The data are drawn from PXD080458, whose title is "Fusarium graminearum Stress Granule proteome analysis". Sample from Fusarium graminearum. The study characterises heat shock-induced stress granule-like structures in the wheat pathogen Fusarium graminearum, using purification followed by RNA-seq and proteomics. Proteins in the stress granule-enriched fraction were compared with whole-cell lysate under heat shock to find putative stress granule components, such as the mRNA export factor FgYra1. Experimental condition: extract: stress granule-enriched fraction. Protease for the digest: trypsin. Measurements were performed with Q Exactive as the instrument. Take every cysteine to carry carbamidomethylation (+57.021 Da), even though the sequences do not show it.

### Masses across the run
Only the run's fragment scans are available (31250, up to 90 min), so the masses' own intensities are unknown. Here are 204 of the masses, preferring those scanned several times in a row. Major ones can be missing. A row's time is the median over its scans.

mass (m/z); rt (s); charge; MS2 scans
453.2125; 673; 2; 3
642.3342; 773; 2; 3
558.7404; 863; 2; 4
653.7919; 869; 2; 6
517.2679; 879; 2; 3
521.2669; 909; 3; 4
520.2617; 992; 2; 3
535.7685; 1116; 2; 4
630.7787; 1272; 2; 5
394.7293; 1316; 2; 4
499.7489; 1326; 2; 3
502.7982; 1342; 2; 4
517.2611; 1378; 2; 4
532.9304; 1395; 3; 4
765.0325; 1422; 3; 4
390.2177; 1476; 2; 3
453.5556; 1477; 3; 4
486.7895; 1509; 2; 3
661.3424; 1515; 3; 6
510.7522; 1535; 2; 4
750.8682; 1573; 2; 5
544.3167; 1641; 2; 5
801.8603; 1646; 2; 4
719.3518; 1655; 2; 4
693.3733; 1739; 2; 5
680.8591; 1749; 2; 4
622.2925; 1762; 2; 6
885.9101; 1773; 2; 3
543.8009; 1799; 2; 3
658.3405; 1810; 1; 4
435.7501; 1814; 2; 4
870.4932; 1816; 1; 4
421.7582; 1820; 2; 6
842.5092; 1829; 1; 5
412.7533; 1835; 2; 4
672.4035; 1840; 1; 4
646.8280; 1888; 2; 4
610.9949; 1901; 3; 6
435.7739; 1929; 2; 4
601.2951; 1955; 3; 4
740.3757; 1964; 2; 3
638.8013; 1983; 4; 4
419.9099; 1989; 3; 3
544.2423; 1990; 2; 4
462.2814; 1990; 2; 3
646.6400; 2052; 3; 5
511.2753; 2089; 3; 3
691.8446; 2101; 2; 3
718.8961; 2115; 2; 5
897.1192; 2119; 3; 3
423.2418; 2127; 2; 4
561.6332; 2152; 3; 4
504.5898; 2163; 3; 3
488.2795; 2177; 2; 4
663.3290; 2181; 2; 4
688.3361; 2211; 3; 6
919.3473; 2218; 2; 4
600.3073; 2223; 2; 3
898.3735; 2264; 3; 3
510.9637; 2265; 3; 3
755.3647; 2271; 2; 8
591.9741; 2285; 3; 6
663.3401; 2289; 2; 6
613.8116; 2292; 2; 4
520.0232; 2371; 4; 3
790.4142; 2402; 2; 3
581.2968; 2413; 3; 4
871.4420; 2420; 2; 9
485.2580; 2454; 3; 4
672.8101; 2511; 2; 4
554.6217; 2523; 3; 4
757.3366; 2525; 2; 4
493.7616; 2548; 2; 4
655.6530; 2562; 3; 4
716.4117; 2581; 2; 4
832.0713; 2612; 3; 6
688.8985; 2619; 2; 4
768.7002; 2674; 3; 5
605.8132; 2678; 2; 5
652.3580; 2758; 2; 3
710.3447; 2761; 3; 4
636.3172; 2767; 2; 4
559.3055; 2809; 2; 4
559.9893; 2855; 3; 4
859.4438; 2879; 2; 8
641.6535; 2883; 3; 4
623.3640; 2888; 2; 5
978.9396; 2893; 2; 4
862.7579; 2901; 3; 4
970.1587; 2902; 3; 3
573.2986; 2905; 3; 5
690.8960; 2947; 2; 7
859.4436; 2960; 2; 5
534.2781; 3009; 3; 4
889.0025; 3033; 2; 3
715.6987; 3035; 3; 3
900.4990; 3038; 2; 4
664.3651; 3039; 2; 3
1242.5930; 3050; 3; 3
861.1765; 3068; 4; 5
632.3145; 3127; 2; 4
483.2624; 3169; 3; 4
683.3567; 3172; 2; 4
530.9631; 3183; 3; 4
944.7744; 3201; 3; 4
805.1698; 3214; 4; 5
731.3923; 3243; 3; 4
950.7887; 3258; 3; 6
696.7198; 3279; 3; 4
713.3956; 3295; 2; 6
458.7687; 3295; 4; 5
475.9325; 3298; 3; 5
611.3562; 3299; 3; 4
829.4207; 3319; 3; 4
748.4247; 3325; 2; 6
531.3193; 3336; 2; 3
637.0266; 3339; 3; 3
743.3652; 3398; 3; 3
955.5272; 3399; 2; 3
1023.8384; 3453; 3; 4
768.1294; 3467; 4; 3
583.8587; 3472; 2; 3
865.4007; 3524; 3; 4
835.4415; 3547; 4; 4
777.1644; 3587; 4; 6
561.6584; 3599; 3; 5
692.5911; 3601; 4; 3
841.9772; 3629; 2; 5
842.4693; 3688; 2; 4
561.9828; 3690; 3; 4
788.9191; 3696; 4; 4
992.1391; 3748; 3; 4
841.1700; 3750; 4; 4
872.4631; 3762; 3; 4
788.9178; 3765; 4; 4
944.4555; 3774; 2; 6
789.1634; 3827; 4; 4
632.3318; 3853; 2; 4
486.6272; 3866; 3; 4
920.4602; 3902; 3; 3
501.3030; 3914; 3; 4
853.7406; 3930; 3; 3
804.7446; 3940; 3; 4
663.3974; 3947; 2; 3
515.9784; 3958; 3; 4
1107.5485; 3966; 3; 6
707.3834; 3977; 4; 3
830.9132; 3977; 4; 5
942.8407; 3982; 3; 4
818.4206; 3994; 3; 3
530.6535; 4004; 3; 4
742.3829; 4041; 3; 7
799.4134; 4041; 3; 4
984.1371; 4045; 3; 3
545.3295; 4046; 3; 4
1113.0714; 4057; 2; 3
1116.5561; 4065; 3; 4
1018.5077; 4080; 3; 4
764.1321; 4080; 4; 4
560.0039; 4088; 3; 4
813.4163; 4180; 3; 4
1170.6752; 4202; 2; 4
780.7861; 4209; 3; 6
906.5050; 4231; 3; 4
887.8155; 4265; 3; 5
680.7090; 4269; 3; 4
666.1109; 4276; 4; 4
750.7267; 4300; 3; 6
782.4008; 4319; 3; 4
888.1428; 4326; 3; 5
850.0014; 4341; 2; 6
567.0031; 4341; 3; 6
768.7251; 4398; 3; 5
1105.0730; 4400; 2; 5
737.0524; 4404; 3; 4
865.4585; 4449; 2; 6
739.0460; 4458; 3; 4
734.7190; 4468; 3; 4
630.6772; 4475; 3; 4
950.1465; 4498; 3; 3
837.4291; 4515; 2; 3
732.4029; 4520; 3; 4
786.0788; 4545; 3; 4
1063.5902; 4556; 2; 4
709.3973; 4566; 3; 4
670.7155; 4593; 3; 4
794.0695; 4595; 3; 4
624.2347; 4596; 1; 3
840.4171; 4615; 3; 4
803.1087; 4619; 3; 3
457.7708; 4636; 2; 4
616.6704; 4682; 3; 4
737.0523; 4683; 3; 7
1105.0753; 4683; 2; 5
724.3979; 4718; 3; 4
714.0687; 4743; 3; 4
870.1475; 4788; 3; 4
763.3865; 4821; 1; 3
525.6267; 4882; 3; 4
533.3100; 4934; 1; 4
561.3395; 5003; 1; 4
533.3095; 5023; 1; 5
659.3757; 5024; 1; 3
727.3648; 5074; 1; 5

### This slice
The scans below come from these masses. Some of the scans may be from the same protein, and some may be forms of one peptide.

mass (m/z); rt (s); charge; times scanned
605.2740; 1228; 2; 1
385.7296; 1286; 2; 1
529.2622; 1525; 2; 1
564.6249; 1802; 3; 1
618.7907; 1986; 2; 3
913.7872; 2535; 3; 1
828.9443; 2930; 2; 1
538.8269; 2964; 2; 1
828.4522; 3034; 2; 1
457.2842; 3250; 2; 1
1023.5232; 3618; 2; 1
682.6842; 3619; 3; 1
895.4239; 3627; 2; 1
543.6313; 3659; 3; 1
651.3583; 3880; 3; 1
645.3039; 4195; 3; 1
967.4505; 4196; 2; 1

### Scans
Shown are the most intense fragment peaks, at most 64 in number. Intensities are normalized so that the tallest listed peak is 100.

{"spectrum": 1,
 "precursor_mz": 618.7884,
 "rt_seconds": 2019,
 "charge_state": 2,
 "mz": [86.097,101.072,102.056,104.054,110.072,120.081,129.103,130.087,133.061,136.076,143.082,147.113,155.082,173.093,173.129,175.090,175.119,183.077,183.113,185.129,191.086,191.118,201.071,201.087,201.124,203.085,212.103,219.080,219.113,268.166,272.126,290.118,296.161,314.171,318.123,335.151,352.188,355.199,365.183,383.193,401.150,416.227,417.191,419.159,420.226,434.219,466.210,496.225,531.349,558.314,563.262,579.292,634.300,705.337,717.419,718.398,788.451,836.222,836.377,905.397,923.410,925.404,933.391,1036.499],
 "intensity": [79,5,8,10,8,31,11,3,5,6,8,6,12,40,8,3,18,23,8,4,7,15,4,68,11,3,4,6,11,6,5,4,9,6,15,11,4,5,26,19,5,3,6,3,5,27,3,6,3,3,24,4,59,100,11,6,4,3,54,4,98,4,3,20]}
Peak assignments:
imm L/I 86.10
a1 102.06
imm M 104.05
int(AA) 143.08
a2 173.09
int(LS-CO) 173.13
int(MA-CO) 175.09
y1 175.12
b2-H2O 183.08
int(LS-H2O) 183.11
int(AL) 185.13
int(SM-CO) 191.09
int(SM-H2O) 201.07
b2 201.09
int(LS) 201.12
int(MA) 203.09
int(SM) 219.08
int(AAE) 272.13
int(SMA) 290.12
b3-H2O 296.16
b3 314.17
y2-NH3 318.12
y2 335.15
b4-H2O 383.19
y3-NH3 417.19
y3 434.22
y4 563.26
y5 634.30
y6 705.34
y7 836.38
y8-H2O 905.40
y8 923.41
y9 1036.50
Putative IDs:
1. EALSMAAEVCR (confident)

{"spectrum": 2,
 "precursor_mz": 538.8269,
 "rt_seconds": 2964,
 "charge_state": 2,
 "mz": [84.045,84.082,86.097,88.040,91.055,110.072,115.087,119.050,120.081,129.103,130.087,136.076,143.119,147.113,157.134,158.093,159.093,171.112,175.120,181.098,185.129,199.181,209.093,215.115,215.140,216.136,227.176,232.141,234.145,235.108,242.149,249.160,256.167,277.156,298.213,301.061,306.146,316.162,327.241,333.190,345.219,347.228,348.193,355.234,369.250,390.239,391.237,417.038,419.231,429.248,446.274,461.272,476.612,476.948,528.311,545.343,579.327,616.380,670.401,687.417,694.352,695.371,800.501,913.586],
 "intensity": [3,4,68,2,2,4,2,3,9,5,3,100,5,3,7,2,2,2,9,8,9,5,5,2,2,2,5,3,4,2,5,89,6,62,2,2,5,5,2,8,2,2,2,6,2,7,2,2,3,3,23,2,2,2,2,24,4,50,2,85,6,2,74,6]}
Peak assignments:
imm L/I 86.10
imm Y 136.08
int(AV-CO) 143.12
int(IA-CO) 157.13
y1-NH3 158.09
int(AV) 171.11
y1 175.12
int(IA) 185.13
int(LI-CO) 199.18
y2-NH3 215.12
int(IT) 215.14
int(LI) 227.18
y2 232.14
int(AAV) 242.15
a2 249.16
int(IAA) 256.17
b2 277.16
int(LIA) 298.21
y3-NH3 316.16
y3 333.19
int(IAAV) 355.23
int(LIAA) 369.25
b3 390.24
y4-NH3 429.25
y4 446.27
y5-NH3 528.31
y5 545.34
y6 616.38
y7 687.42
y8 800.50
y9 913.59
Putative IDs:
1. YLIAAVITGR (confident)

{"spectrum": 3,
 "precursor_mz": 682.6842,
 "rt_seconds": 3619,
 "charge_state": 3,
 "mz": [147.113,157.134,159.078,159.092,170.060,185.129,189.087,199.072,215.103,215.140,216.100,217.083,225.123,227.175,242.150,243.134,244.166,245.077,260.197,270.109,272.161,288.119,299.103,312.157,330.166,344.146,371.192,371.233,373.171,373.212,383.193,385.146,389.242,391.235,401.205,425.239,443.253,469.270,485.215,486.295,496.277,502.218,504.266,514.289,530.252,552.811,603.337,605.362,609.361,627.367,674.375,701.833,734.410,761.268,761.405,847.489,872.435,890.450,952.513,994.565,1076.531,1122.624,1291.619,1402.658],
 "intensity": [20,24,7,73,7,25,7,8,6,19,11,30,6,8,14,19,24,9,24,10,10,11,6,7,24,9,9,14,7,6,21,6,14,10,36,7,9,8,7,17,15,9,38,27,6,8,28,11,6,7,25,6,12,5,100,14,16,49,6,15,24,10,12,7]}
Peak assignments:
y1 147.11
a2 157.13
int(AS) 159.08
imm W 159.09
b2 185.13
int(SE-CO) 189.09
int(SE-H2O) 199.07
int(VD) 215.10
int(TN) 216.10
int(SE) 217.08
int(IL) 227.18
int(LQ) 242.15
a3 244.17
int(DE) 245.08
y2 260.20
int(ASE-H2O) 270.11
b3 272.16
int(ASE) 288.12
int(SEI-H2O) 312.16
int(SEI) 330.17
int(VDE) 344.15
y3-H2O 371.23
int(SAVD) 373.17
a4 373.21
b4-H2O 383.19
y3 389.24
b4 401.21
int(SEIL) 443.25
a5 486.30
b5-H2O 496.28
y4 504.27
b5 514.29
y9-NH3^2 530.25
y5 603.34
b6-H2O 609.36
b6 627.37
y6 674.38
y12-NH3^2 701.83
y7 761.41
y8-H2O 872.44
y8 890.45
b9-H2O 952.51
y9 1076.53
y11 1291.62
y12-NH3 1402.66
Putative IDs:
1. LASEILQTNWESAVDELK (confident)
Likely interfering peptide: IEQFIETLFPK (2+, m/z 682.88): b2 243.13, b3 371.19, y3 391.24, y6 734.41, y7 847.49, y8 994.57, y9 1122.62

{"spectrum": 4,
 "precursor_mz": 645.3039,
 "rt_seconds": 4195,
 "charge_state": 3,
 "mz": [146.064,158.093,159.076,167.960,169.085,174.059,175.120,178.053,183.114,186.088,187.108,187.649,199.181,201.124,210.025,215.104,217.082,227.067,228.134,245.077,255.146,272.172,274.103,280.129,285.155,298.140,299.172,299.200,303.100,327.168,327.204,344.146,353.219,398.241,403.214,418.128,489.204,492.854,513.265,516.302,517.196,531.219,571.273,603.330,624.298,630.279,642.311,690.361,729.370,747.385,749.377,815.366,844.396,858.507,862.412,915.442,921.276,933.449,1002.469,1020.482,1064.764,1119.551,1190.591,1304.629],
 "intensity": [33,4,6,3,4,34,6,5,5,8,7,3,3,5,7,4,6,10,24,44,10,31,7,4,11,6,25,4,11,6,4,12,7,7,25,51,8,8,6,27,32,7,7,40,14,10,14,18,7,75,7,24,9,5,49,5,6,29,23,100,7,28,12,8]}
Peak assignments:
a1 146.06
y1-NH3 158.09
int(SA) 159.08
b1 174.06
y1 175.12
int(SI-H2O) 183.11
int(NA) 186.09
int(VS) 187.11
int(SI) 201.12
int(DV) 215.10
int(ED-CO) 217.08
int(ED-H2O) 227.07
int(LN) 228.13
int(ED) 245.08
y2-NH3 255.15
y2 272.17
int(SAD) 274.10
int(NAV) 285.16
int(LNA) 299.17
b2 303.10
int(VLN) 327.20
int(EDV) 344.15
int(VLNA) 398.24
y3 403.21
b3 418.13
a4 489.20
y4 516.30
b4 517.20
y5 603.33
b5 630.28
y6 690.36
y7-H2O 729.37
y7 747.39
b7 815.37
y8-H2O 844.40
y8 862.41
y9-H2O 915.44
y9 933.45
y10-H2O 1002.47
y10 1020.48
y11 1119.55
y12 1190.59
y13 1304.63
Putative IDs:
1. [+42.0106]-MEDVLNAVSADGSSIMPR (confident)

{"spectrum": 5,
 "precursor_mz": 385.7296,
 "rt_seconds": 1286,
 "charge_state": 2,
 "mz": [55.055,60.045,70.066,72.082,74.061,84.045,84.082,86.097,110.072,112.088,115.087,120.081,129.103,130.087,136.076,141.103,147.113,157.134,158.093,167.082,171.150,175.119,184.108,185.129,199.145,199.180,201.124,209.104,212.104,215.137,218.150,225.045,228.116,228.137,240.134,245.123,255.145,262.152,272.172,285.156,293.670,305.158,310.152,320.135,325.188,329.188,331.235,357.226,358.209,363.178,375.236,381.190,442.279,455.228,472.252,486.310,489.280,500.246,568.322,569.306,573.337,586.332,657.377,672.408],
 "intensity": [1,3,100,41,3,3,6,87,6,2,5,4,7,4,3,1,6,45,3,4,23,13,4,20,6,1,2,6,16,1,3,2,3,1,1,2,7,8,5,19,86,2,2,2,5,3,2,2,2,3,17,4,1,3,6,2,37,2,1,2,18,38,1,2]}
Peak assignments:
imm S 60.05
imm P 70.07
imm L/I 86.10
imm R-NH3 112.09
a2 157.13
y1-NH3 158.09
y1 175.12
int(PN-CO) 184.11
b2 185.13
int(LS) 201.12
int(PN) 212.10
int(NL) 228.14
y2-NH3 245.12
y2 262.15
y5-NH3^2 285.16
y5^2 293.67
int(PNL) 325.19
y6^2 329.19
y3-H2O 357.23
y3-NH3 358.21
y3 375.24
y4-NH3 472.25
y4 489.28
y5-H2O 568.32
y5-NH3 569.31
y5 586.33
Putative IDs:
1. LAPNLSR (confident)

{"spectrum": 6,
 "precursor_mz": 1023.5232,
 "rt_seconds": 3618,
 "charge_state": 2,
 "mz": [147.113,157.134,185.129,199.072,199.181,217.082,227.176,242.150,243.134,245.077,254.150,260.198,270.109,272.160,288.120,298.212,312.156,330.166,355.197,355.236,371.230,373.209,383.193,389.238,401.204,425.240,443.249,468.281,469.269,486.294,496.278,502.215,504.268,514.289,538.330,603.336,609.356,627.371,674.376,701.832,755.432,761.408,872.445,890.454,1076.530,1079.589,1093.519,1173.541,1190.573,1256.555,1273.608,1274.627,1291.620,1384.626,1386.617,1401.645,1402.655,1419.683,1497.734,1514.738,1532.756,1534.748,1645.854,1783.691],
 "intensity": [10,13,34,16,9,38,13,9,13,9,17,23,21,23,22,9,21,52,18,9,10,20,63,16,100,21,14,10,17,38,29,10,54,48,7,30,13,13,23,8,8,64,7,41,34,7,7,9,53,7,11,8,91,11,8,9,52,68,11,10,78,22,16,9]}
Same neutral mass as scan 3, in a different charge state and at about the same time. Shared peaks include that scan's y3, y4, y5, y6, y7, y8, y9 and y11.
Peak assignments:
y1 147.11
a2 157.13
b2 185.13
int(SE-H2O) 199.07
int(IL-CO) 199.18
int(SE) 217.08
int(IL) 227.18
int(LQ) 242.15
int(EI) 243.13
int(DE) 245.08
b3-H2O 254.15
y2 260.20
int(ASE-H2O) 270.11
b3 272.16
int(ASE) 288.12
int(SEI-H2O) 312.16
int(SEI) 330.17
int(ILQ) 355.24
y3-H2O 371.23
a4 373.21
b4-H2O 383.19
y3 389.24
b4 401.20
int(SEIL) 443.25
a5 486.29
b5-H2O 496.28
y4 504.27
b5 514.29
y5 603.34
b6-H2O 609.36
b6 627.37
y6 674.38
y12-NH3^2 701.83
b7 755.43
y7 761.41
y8-H2O 872.45
y8 890.45
y9 1076.53
y10-NH3 1173.54
y10 1190.57
y11-H2O 1273.61
y11 1291.62
y12-NH3 1402.66
y12 1419.68
y13-H2O 1514.74
y13 1532.76
y14 1645.85
Putative IDs:
1. LASEILQTNWESAVDELK (confident)

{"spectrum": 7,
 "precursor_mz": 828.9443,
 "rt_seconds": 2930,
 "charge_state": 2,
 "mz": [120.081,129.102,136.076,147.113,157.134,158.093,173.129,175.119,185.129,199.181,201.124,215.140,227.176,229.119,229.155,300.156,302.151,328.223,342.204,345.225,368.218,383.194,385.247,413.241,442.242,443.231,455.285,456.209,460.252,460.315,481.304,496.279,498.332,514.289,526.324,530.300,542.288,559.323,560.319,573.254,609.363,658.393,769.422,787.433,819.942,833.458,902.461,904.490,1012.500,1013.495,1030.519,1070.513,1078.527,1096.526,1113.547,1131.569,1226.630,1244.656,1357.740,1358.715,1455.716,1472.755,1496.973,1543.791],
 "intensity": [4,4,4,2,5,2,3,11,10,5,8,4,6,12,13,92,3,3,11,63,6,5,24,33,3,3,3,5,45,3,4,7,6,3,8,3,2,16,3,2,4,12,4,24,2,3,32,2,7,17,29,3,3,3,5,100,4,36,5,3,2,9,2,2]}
Peak assignments:
a2 157.13
y1-NH3 158.09
y1 175.12
b2 185.13
int(LL-CO) 199.18
int(DL-CO) 201.12
int(LT) 215.14
int(LL) 227.18
int(DL) 229.12
b3 300.16
int(LLT) 328.22
int(DLL) 342.20
y3 345.23
a4 385.25
b4 413.24
y4-H2O 442.24
y4 460.25
a5 498.33
b5 526.32
y5 559.32
b6-H2O 609.36
y6 658.39
y7-H2O 769.42
y7 787.43
precursor-H2O^2 819.94
y8 902.46
y9-H2O 1012.50
y9-NH3 1013.50
y9 1030.52
y10-H2O 1113.55
y10 1131.57
y11 1244.66
y12 1357.74
y13 1472.76
y14 1543.79
Putative IDs:
1. IADLLTQDEVVN[+0.9840]GLR (confident)

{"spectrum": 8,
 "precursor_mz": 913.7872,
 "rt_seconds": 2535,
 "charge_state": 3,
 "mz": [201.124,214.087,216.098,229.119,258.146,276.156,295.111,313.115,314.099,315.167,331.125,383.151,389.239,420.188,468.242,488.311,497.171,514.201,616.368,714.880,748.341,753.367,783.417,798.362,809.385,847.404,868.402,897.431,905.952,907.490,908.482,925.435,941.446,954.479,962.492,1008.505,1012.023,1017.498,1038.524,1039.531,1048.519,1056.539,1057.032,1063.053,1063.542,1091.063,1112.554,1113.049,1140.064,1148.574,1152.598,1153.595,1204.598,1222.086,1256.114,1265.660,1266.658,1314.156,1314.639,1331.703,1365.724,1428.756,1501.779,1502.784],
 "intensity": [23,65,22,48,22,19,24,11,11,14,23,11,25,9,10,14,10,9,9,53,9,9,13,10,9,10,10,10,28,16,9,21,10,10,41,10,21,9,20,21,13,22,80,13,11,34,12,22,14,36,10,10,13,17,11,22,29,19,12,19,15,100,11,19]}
Peak assignments:
a2 201.12
int(SQ) 216.10
b2 229.12
y2-H2O 258.15
y2 276.16
int(DSQ-H2O) 313.12
int(DSQ) 331.13
int(MNH) 383.15
y3 389.24
int(YQQ) 420.19
y4 488.31
y5 616.37
y12^2 714.88
b14^2 753.37
y13^2 783.42
b8-H2O 798.36
y15-NH3^2 897.43
y15^2 905.95
y7 907.49
y16^2 962.49
y17^2 1012.02
y19^2 1091.06
y20-NH3^2 1140.06
y20^2 1148.57
y22^2 1256.11
y11 1331.70
y12 1428.76
Putative IDs:
1. IDSQDGTVIMNHPPNNVYQQVIEK (confident)

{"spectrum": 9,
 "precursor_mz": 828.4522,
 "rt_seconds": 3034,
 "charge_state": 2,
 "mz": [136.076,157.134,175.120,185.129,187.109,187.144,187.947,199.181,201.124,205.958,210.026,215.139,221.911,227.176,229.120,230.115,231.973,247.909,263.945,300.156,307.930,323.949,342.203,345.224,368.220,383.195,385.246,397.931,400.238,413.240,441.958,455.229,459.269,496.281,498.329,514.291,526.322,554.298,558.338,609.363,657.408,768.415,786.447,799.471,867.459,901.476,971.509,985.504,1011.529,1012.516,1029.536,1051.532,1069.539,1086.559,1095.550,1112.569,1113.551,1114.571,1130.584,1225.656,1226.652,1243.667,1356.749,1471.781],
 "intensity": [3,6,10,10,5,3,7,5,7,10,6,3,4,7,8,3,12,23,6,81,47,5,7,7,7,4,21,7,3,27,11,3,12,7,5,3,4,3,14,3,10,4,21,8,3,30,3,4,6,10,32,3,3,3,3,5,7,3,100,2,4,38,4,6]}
Relative to scan 7, the neutral mass is about 0.98 Da lighter. Recurring here: that scan's b2, b3, b4, b5, y1 and y3. Shifted by that mass: that scan's y4 to 459.27, y5 to 558.34, y6 to 657.41, y7 to 786.45, y8 to 901.48.
Peak assignments:
a2 157.13
y1 175.12
b2 185.13
int(LT-CO) 187.14
int(LL-CO) 199.18
int(DL-CO) 201.12
int(LT) 215.14
int(LL) 227.18
int(DL) 229.12
int(TQ) 230.12
b3 300.16
int(DLL) 342.20
y3 345.22
a4 385.25
b4 413.24
y4 459.27
a5 498.33
b5 526.32
y5 558.34
b6-H2O 609.36
y6 657.41
y7 786.45
y8 901.48
y9-H2O 1011.53
y9-NH3 1012.52
y9 1029.54
y10-H2O 1112.57
y10-NH3 1113.55
y10 1130.58
y11-H2O 1225.66
y11-H2O M+1 1226.65
y11 1243.67
y12 1356.75
y13 1471.78
Putative IDs:
1. IADLLTQDEVVNGLR (confident)

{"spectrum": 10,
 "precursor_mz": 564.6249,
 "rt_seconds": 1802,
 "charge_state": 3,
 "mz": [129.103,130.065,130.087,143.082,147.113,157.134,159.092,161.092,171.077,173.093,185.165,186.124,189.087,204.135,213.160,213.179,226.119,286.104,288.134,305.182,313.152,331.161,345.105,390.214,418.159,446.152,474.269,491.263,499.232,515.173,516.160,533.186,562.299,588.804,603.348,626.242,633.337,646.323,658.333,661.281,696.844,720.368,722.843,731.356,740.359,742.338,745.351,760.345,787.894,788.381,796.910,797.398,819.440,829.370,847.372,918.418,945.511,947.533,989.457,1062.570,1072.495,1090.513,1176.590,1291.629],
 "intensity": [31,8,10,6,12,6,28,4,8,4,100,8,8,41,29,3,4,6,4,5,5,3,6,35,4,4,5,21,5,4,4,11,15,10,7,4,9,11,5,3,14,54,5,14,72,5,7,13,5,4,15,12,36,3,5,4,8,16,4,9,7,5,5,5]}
Peak assignments:
y1-H2O 129.10
y1-NH3 130.09
int(AA) 143.08
y1 147.11
imm W 159.09
int(ST-CO) 161.09
int(ST-H2O) 171.08
int(AT) 173.09
a2 185.17
y2-H2O 186.12
int(ST) 189.09
y2 204.14
b2 213.16
int(TW) 288.13
int(SAAT) 331.16
int(DND) 345.11
y3 390.21
int(STDN) 418.16
int(TDND) 446.15
y9^2 474.27
y4 491.26
y5 562.30
y11^2 588.80
y6 633.34
y12^2 646.32
y13^2 696.84
y7 720.37
y14-H2O^2 731.36
y14^2 740.36
y15-H2O^2 787.89
y15-NH3^2 788.38
y8 819.44
y9 947.53
y10 1062.57
y12 1291.63
Putative IDs:
1. VLSTDNDKVSAATWGK (confident)

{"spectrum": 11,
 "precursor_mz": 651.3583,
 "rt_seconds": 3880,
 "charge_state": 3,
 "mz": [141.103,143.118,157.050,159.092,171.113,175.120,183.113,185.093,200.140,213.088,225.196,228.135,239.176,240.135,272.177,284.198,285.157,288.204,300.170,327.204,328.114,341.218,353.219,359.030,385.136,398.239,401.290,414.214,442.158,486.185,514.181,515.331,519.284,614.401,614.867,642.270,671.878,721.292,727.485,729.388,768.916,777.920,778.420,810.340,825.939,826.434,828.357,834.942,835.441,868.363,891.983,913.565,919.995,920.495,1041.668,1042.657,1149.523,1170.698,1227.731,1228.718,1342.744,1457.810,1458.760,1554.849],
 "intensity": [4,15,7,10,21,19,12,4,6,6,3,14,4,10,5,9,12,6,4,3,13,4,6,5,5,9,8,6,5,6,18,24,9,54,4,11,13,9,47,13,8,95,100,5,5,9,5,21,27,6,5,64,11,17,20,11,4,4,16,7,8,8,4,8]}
Peak assignments:
a2 143.12
imm W 159.09
b2 171.11
y1 175.12
int(PD-CO) 185.09
int(LN-CO) 200.14
int(PD) 213.09
int(LN) 228.14
int(WI-CO) 272.18
b3 284.20
int(GLN) 285.16
y2 288.20
int(WI) 300.17
int(IVN) 327.20
int(PDD) 328.11
int(NLI) 341.22
int(PDDG) 385.14
b4 398.24
y3 401.29
int(NPDD) 442.16
int(PDDGE) 514.18
y4 515.33
y5 614.40
y11^2 671.88
y6 727.49
y12^2 729.39
y13-H2O^2 768.92
y13^2 777.92
y13^2 M+1 778.42
y14-H2O^2 825.94
y14-NH3^2 826.43
y14^2 834.94
y14^2 M+1 835.44
y7 913.57
y16^2 920.00
y16^2 M+1 920.50
y8 1041.67
y9 1170.70
y10 1227.73
y11 1342.74
Putative IDs:
1. LGLNPDDGEKWIVNLIR (confident)

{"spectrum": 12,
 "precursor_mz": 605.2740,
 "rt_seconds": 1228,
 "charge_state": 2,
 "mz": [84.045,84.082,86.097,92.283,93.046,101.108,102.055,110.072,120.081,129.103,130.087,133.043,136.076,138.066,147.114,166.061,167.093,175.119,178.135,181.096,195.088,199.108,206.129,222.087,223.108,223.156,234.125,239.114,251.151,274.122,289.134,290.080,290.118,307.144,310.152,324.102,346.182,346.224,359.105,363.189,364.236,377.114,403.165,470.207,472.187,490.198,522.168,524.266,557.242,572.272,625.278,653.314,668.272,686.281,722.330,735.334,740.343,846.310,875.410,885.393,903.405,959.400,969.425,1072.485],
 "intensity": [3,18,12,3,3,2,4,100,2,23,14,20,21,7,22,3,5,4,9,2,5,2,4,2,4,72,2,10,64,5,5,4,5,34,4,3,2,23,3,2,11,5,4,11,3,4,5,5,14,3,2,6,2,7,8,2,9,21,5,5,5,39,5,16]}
Peak assignments:
imm E-H2O 84.05
imm K-NH3 84.08
imm L/I 86.10
imm K 101.11
imm E 102.06
imm H 110.07
y1-H2O 129.10
y1-NH3 130.09
imm C(cam) 133.04
imm Y 136.08
y1 147.11
a2 223.16
b2 251.15
int(IC) 274.12
y2-H2O 289.13
int(CE) 290.08
y2-NH3 290.12
y2 307.14
int(YC) 324.10
b3-H2O 346.22
int(CES-H2O) 359.11
b3 364.24
int(CES) 377.11
int(ICE) 403.17
y3 470.21
int(ICES) 490.20
b4 524.27
y4 557.24
b5 653.31
y5-H2O 668.27
y5 686.28
b6-H2O 722.33
b6 740.34
y6 846.31
a7 875.41
b7-H2O 885.39
b7 903.41
y7 959.40
y8 1072.49
Putative IDs:
1. HLICESYCK (confident)

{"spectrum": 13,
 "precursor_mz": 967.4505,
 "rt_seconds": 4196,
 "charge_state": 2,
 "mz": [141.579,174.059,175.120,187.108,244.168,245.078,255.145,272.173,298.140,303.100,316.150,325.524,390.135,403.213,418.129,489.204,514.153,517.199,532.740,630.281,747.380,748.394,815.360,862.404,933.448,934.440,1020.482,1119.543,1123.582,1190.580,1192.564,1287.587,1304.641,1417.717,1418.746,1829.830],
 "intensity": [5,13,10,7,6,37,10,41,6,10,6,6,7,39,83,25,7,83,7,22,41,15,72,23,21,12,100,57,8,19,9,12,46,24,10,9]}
The same neutral mass as scan 4, at another charge and at about the same time. Shared peaks include that scan's y3, y7, y8, y9, y10, y11, y12 and y13.
Peak assignments:
b1 174.06
y1 175.12
int(VS) 187.11
int(ED) 245.08
y2-NH3 255.15
y2 272.17
b2 303.10
a3 390.14
y3 403.21
b3 418.13
a4 489.20
b4 517.20
b5 630.28
y7 747.38
b7 815.36
y8 862.40
y9 933.45
y10 1020.48
y11 1119.54
y12 1190.58
y13-NH3 1287.59
y13 1304.64
y14 1417.72
Putative IDs:
1. [+42.0106]-MEDVLNAVSADGSSIMPR (confident)

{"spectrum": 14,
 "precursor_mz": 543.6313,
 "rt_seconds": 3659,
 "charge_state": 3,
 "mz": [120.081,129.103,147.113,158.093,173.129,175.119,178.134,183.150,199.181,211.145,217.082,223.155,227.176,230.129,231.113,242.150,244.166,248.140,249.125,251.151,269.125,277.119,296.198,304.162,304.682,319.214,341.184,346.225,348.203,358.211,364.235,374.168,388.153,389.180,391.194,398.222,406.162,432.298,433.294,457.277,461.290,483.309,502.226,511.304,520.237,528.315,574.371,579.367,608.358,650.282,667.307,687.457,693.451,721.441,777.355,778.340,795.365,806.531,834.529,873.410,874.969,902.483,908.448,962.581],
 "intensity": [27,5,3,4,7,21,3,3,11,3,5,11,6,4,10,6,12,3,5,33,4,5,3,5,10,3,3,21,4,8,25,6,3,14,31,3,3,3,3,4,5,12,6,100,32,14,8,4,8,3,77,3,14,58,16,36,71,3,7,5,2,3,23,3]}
Peak assignments:
imm F 120.08
y1-NH3 158.09
y1 175.12
int(PL-CO) 183.15
int(LL-CO) 199.18
int(PL) 211.15
int(ES) 217.08
a2 223.16
int(LL) 227.18
int(IQ) 242.15
int(FE-CO) 249.13
b2 251.15
int(FE) 277.12
y2 304.16
b5^2 304.68
b3-H2O 346.23
int(LFP) 358.21
b3 364.24
y3-NH3 374.17
y6-H2O^2 389.18
y3 391.19
a4 483.31
y4-H2O 502.23
b4 511.30
y4 520.24
b5 608.36
y5-NH3 650.28
y5 667.31
a6 693.45
b6 721.44
y6-H2O 777.36
y6-NH3 778.34
y6 795.37
a7 806.53
b7 834.53
y7 908.45
b8 962.58
Putative IDs:
1. HLLFPLIQFESER (confident)

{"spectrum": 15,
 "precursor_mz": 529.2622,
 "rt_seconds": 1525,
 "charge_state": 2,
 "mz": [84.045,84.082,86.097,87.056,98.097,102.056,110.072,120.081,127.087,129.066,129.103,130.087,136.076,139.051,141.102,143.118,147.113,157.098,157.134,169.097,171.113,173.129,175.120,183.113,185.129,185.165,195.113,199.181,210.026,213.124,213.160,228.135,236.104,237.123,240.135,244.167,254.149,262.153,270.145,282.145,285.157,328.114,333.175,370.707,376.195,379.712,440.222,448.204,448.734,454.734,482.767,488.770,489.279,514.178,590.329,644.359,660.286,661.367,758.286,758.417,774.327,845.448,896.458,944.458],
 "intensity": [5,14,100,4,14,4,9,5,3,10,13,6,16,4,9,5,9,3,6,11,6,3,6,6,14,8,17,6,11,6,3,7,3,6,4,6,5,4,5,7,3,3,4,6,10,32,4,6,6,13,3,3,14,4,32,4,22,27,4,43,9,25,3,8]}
Peak assignments:
imm E-H2O 84.05
imm K-NH3 84.08
imm L/I 86.10
imm N 87.06
imm E 102.06
y1-H2O 129.10
y1-NH3 130.09
a2 143.12
y1 147.11
b2 171.11
int(GLN) 285.16
int(PDD) 328.11
y3 333.18
y4 448.20
int(PDDGE) 514.18
y6 660.29
y7 774.33
Putative IDs:
1. LGLNPDDGEK (probable)

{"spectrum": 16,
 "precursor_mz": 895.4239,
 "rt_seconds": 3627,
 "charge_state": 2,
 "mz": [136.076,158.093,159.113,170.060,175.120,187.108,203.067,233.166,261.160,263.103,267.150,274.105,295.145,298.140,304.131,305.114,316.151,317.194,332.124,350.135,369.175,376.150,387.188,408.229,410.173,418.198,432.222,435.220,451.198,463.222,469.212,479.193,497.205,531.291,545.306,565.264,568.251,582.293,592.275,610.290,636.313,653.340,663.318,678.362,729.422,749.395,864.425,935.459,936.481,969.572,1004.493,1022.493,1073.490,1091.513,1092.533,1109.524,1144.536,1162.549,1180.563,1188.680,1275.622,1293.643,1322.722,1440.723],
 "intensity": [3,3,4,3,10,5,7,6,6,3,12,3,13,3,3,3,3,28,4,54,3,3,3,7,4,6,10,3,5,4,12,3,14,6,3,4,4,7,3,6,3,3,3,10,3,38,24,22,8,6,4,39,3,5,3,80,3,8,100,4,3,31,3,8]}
Peak assignments:
y1-NH3 158.09
y1 175.12
b2 203.07
int(FL-CO) 233.17
int(FL) 261.16
int(DF) 263.10
int(FF-CO) 267.15
int(SAD) 274.11
int(FF) 295.15
y3 317.19
b3-H2O 332.12
b3 350.14
int(FFL) 408.23
int(DFF) 410.17
y4 432.22
a4 469.21
b4-H2O 479.19
b4 497.21
y5 531.29
a5 582.29
b5-H2O 592.28
b5 610.29
b6-H2O 663.32
y6 678.36
y7 749.40
y8 864.43
y9 935.46
y10 1022.49
y11-H2O 1091.51
y11 1109.52
y12-H2O 1162.55
y12 1180.56
y13 1293.64
y14 1440.72
Putative IDs:
1. SDFFLASSADAFVDAAR (confident)

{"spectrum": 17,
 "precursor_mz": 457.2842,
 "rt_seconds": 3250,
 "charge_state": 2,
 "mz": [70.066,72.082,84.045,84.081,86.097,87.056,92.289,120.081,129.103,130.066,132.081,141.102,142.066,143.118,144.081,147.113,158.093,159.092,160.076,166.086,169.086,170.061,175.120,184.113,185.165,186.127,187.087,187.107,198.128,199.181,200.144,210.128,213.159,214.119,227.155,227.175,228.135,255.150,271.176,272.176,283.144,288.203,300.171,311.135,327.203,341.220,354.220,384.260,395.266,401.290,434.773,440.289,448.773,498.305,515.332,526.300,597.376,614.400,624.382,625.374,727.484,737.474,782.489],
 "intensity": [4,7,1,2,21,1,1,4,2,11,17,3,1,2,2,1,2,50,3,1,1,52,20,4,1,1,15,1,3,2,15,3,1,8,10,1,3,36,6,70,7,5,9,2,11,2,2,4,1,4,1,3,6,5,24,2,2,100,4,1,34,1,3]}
Relative to scan 11, the neutral mass is about 1038.50 Da lighter. Recurring here: that scan's y1, y2, y3, y4, y5 and y6.
Peak assignments:
imm V 72.08
imm L/I 86.10
imm N 87.06
y1-NH3 158.09
imm W 159.09
y1 175.12
int(IV-CO) 185.17
int(LI-CO) 199.18
int(IV) 213.16
int(VN) 214.12
int(LI) 227.18
int(NL) 228.14
y2-NH3 271.18
a2 272.18
y2 288.20
b2 300.17
int(IVN) 327.20
int(NLI) 341.22
y3-NH3 384.26
y3 401.29
int(IVNL) 440.29
precursor-NH3^2 448.77
y4-NH3 498.31
y4 515.33
y5-NH3 597.38
y5 614.40
y6 727.48
Putative IDs:
1. WIVNLIR (confident)

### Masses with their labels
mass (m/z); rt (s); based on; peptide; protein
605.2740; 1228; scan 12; HLICESYCK; Eukaryotic translation initiation factor 3 subunit E (I1RPU3)
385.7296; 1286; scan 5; LAPNLSR; Eukaryotic translation initiation factor 3 subunit E (I1RPU3)
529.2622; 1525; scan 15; LGLNPDDGEK; Eukaryotic translation initiation factor 3 subunit E (I1RPU3)
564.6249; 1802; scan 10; VLSTDNDKVSAATWGK; Eukaryotic translation initiation factor 3 subunit E (I1RPU3)
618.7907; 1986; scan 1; EALSMAAEVCR; Eukaryotic translation initiation factor 3 subunit E (I1RPU3)
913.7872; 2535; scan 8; IDSQDGTVIMNHPPNNVYQQVIEK; Eukaryotic translation initiation factor 3 subunit E (I1RPU3)
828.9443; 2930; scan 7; IADLLTQDEVVN[+0.9840]GLR; Eukaryotic translation initiation factor 3 subunit E (I1RPU3)
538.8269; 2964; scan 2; YLIAAVITGR; Eukaryotic translation initiation factor 3 subunit E (I1RPU3)
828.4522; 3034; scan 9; IADLLTQDEVVNGLR; Eukaryotic translation initiation factor 3 subunit E (I1RPU3)
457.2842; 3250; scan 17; WIVNLIR; Eukaryotic translation initiation factor 3 subunit E (I1RPU3)
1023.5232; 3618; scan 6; LASEILQTNWESAVDELK; Eukaryotic translation initiation factor 3 subunit E (I1RPU3)
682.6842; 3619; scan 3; LASEILQTNWESAVDELK; Eukaryotic translation initiation factor 3 subunit E (I1RPU3)
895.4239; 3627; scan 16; SDFFLASSADAFVDAAR; Eukaryotic translation initiation factor 3 subunit E (I1RPU3)
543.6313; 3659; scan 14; HLLFPLIQFESER; Eukaryotic translation initiation factor 3 subunit E (I1RPU3)
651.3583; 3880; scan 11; LGLNPDDGEKWIVNLIR; Eukaryotic translation initiation factor 3 subunit E (I1RPU3)
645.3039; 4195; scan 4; [+42.0106]-MEDVLNAVSADGSSIMPR; Eukaryotic translation initiation factor 3 subunit E (I1RPU3)
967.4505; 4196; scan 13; [+42.0106]-MEDVLNAVSADGSSIMPR; Eukaryotic translation initiation factor 3 subunit E (I1RPU3)

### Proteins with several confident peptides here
- Scans 1, 2, 3, 4, 5, 6, 7, 8, 9, 10, 11, 12, 13, 14, 15, 16 and 17: 14 peptides of Eukaryotic translation initiation factor 3 subunit E (FG06073.1, I1RPU3, Gibberella zeae). These scans cover residues 1-38, 106-120, 169-202, 267-276, 325-361, 375-391 and 399-422 of its 439 residues.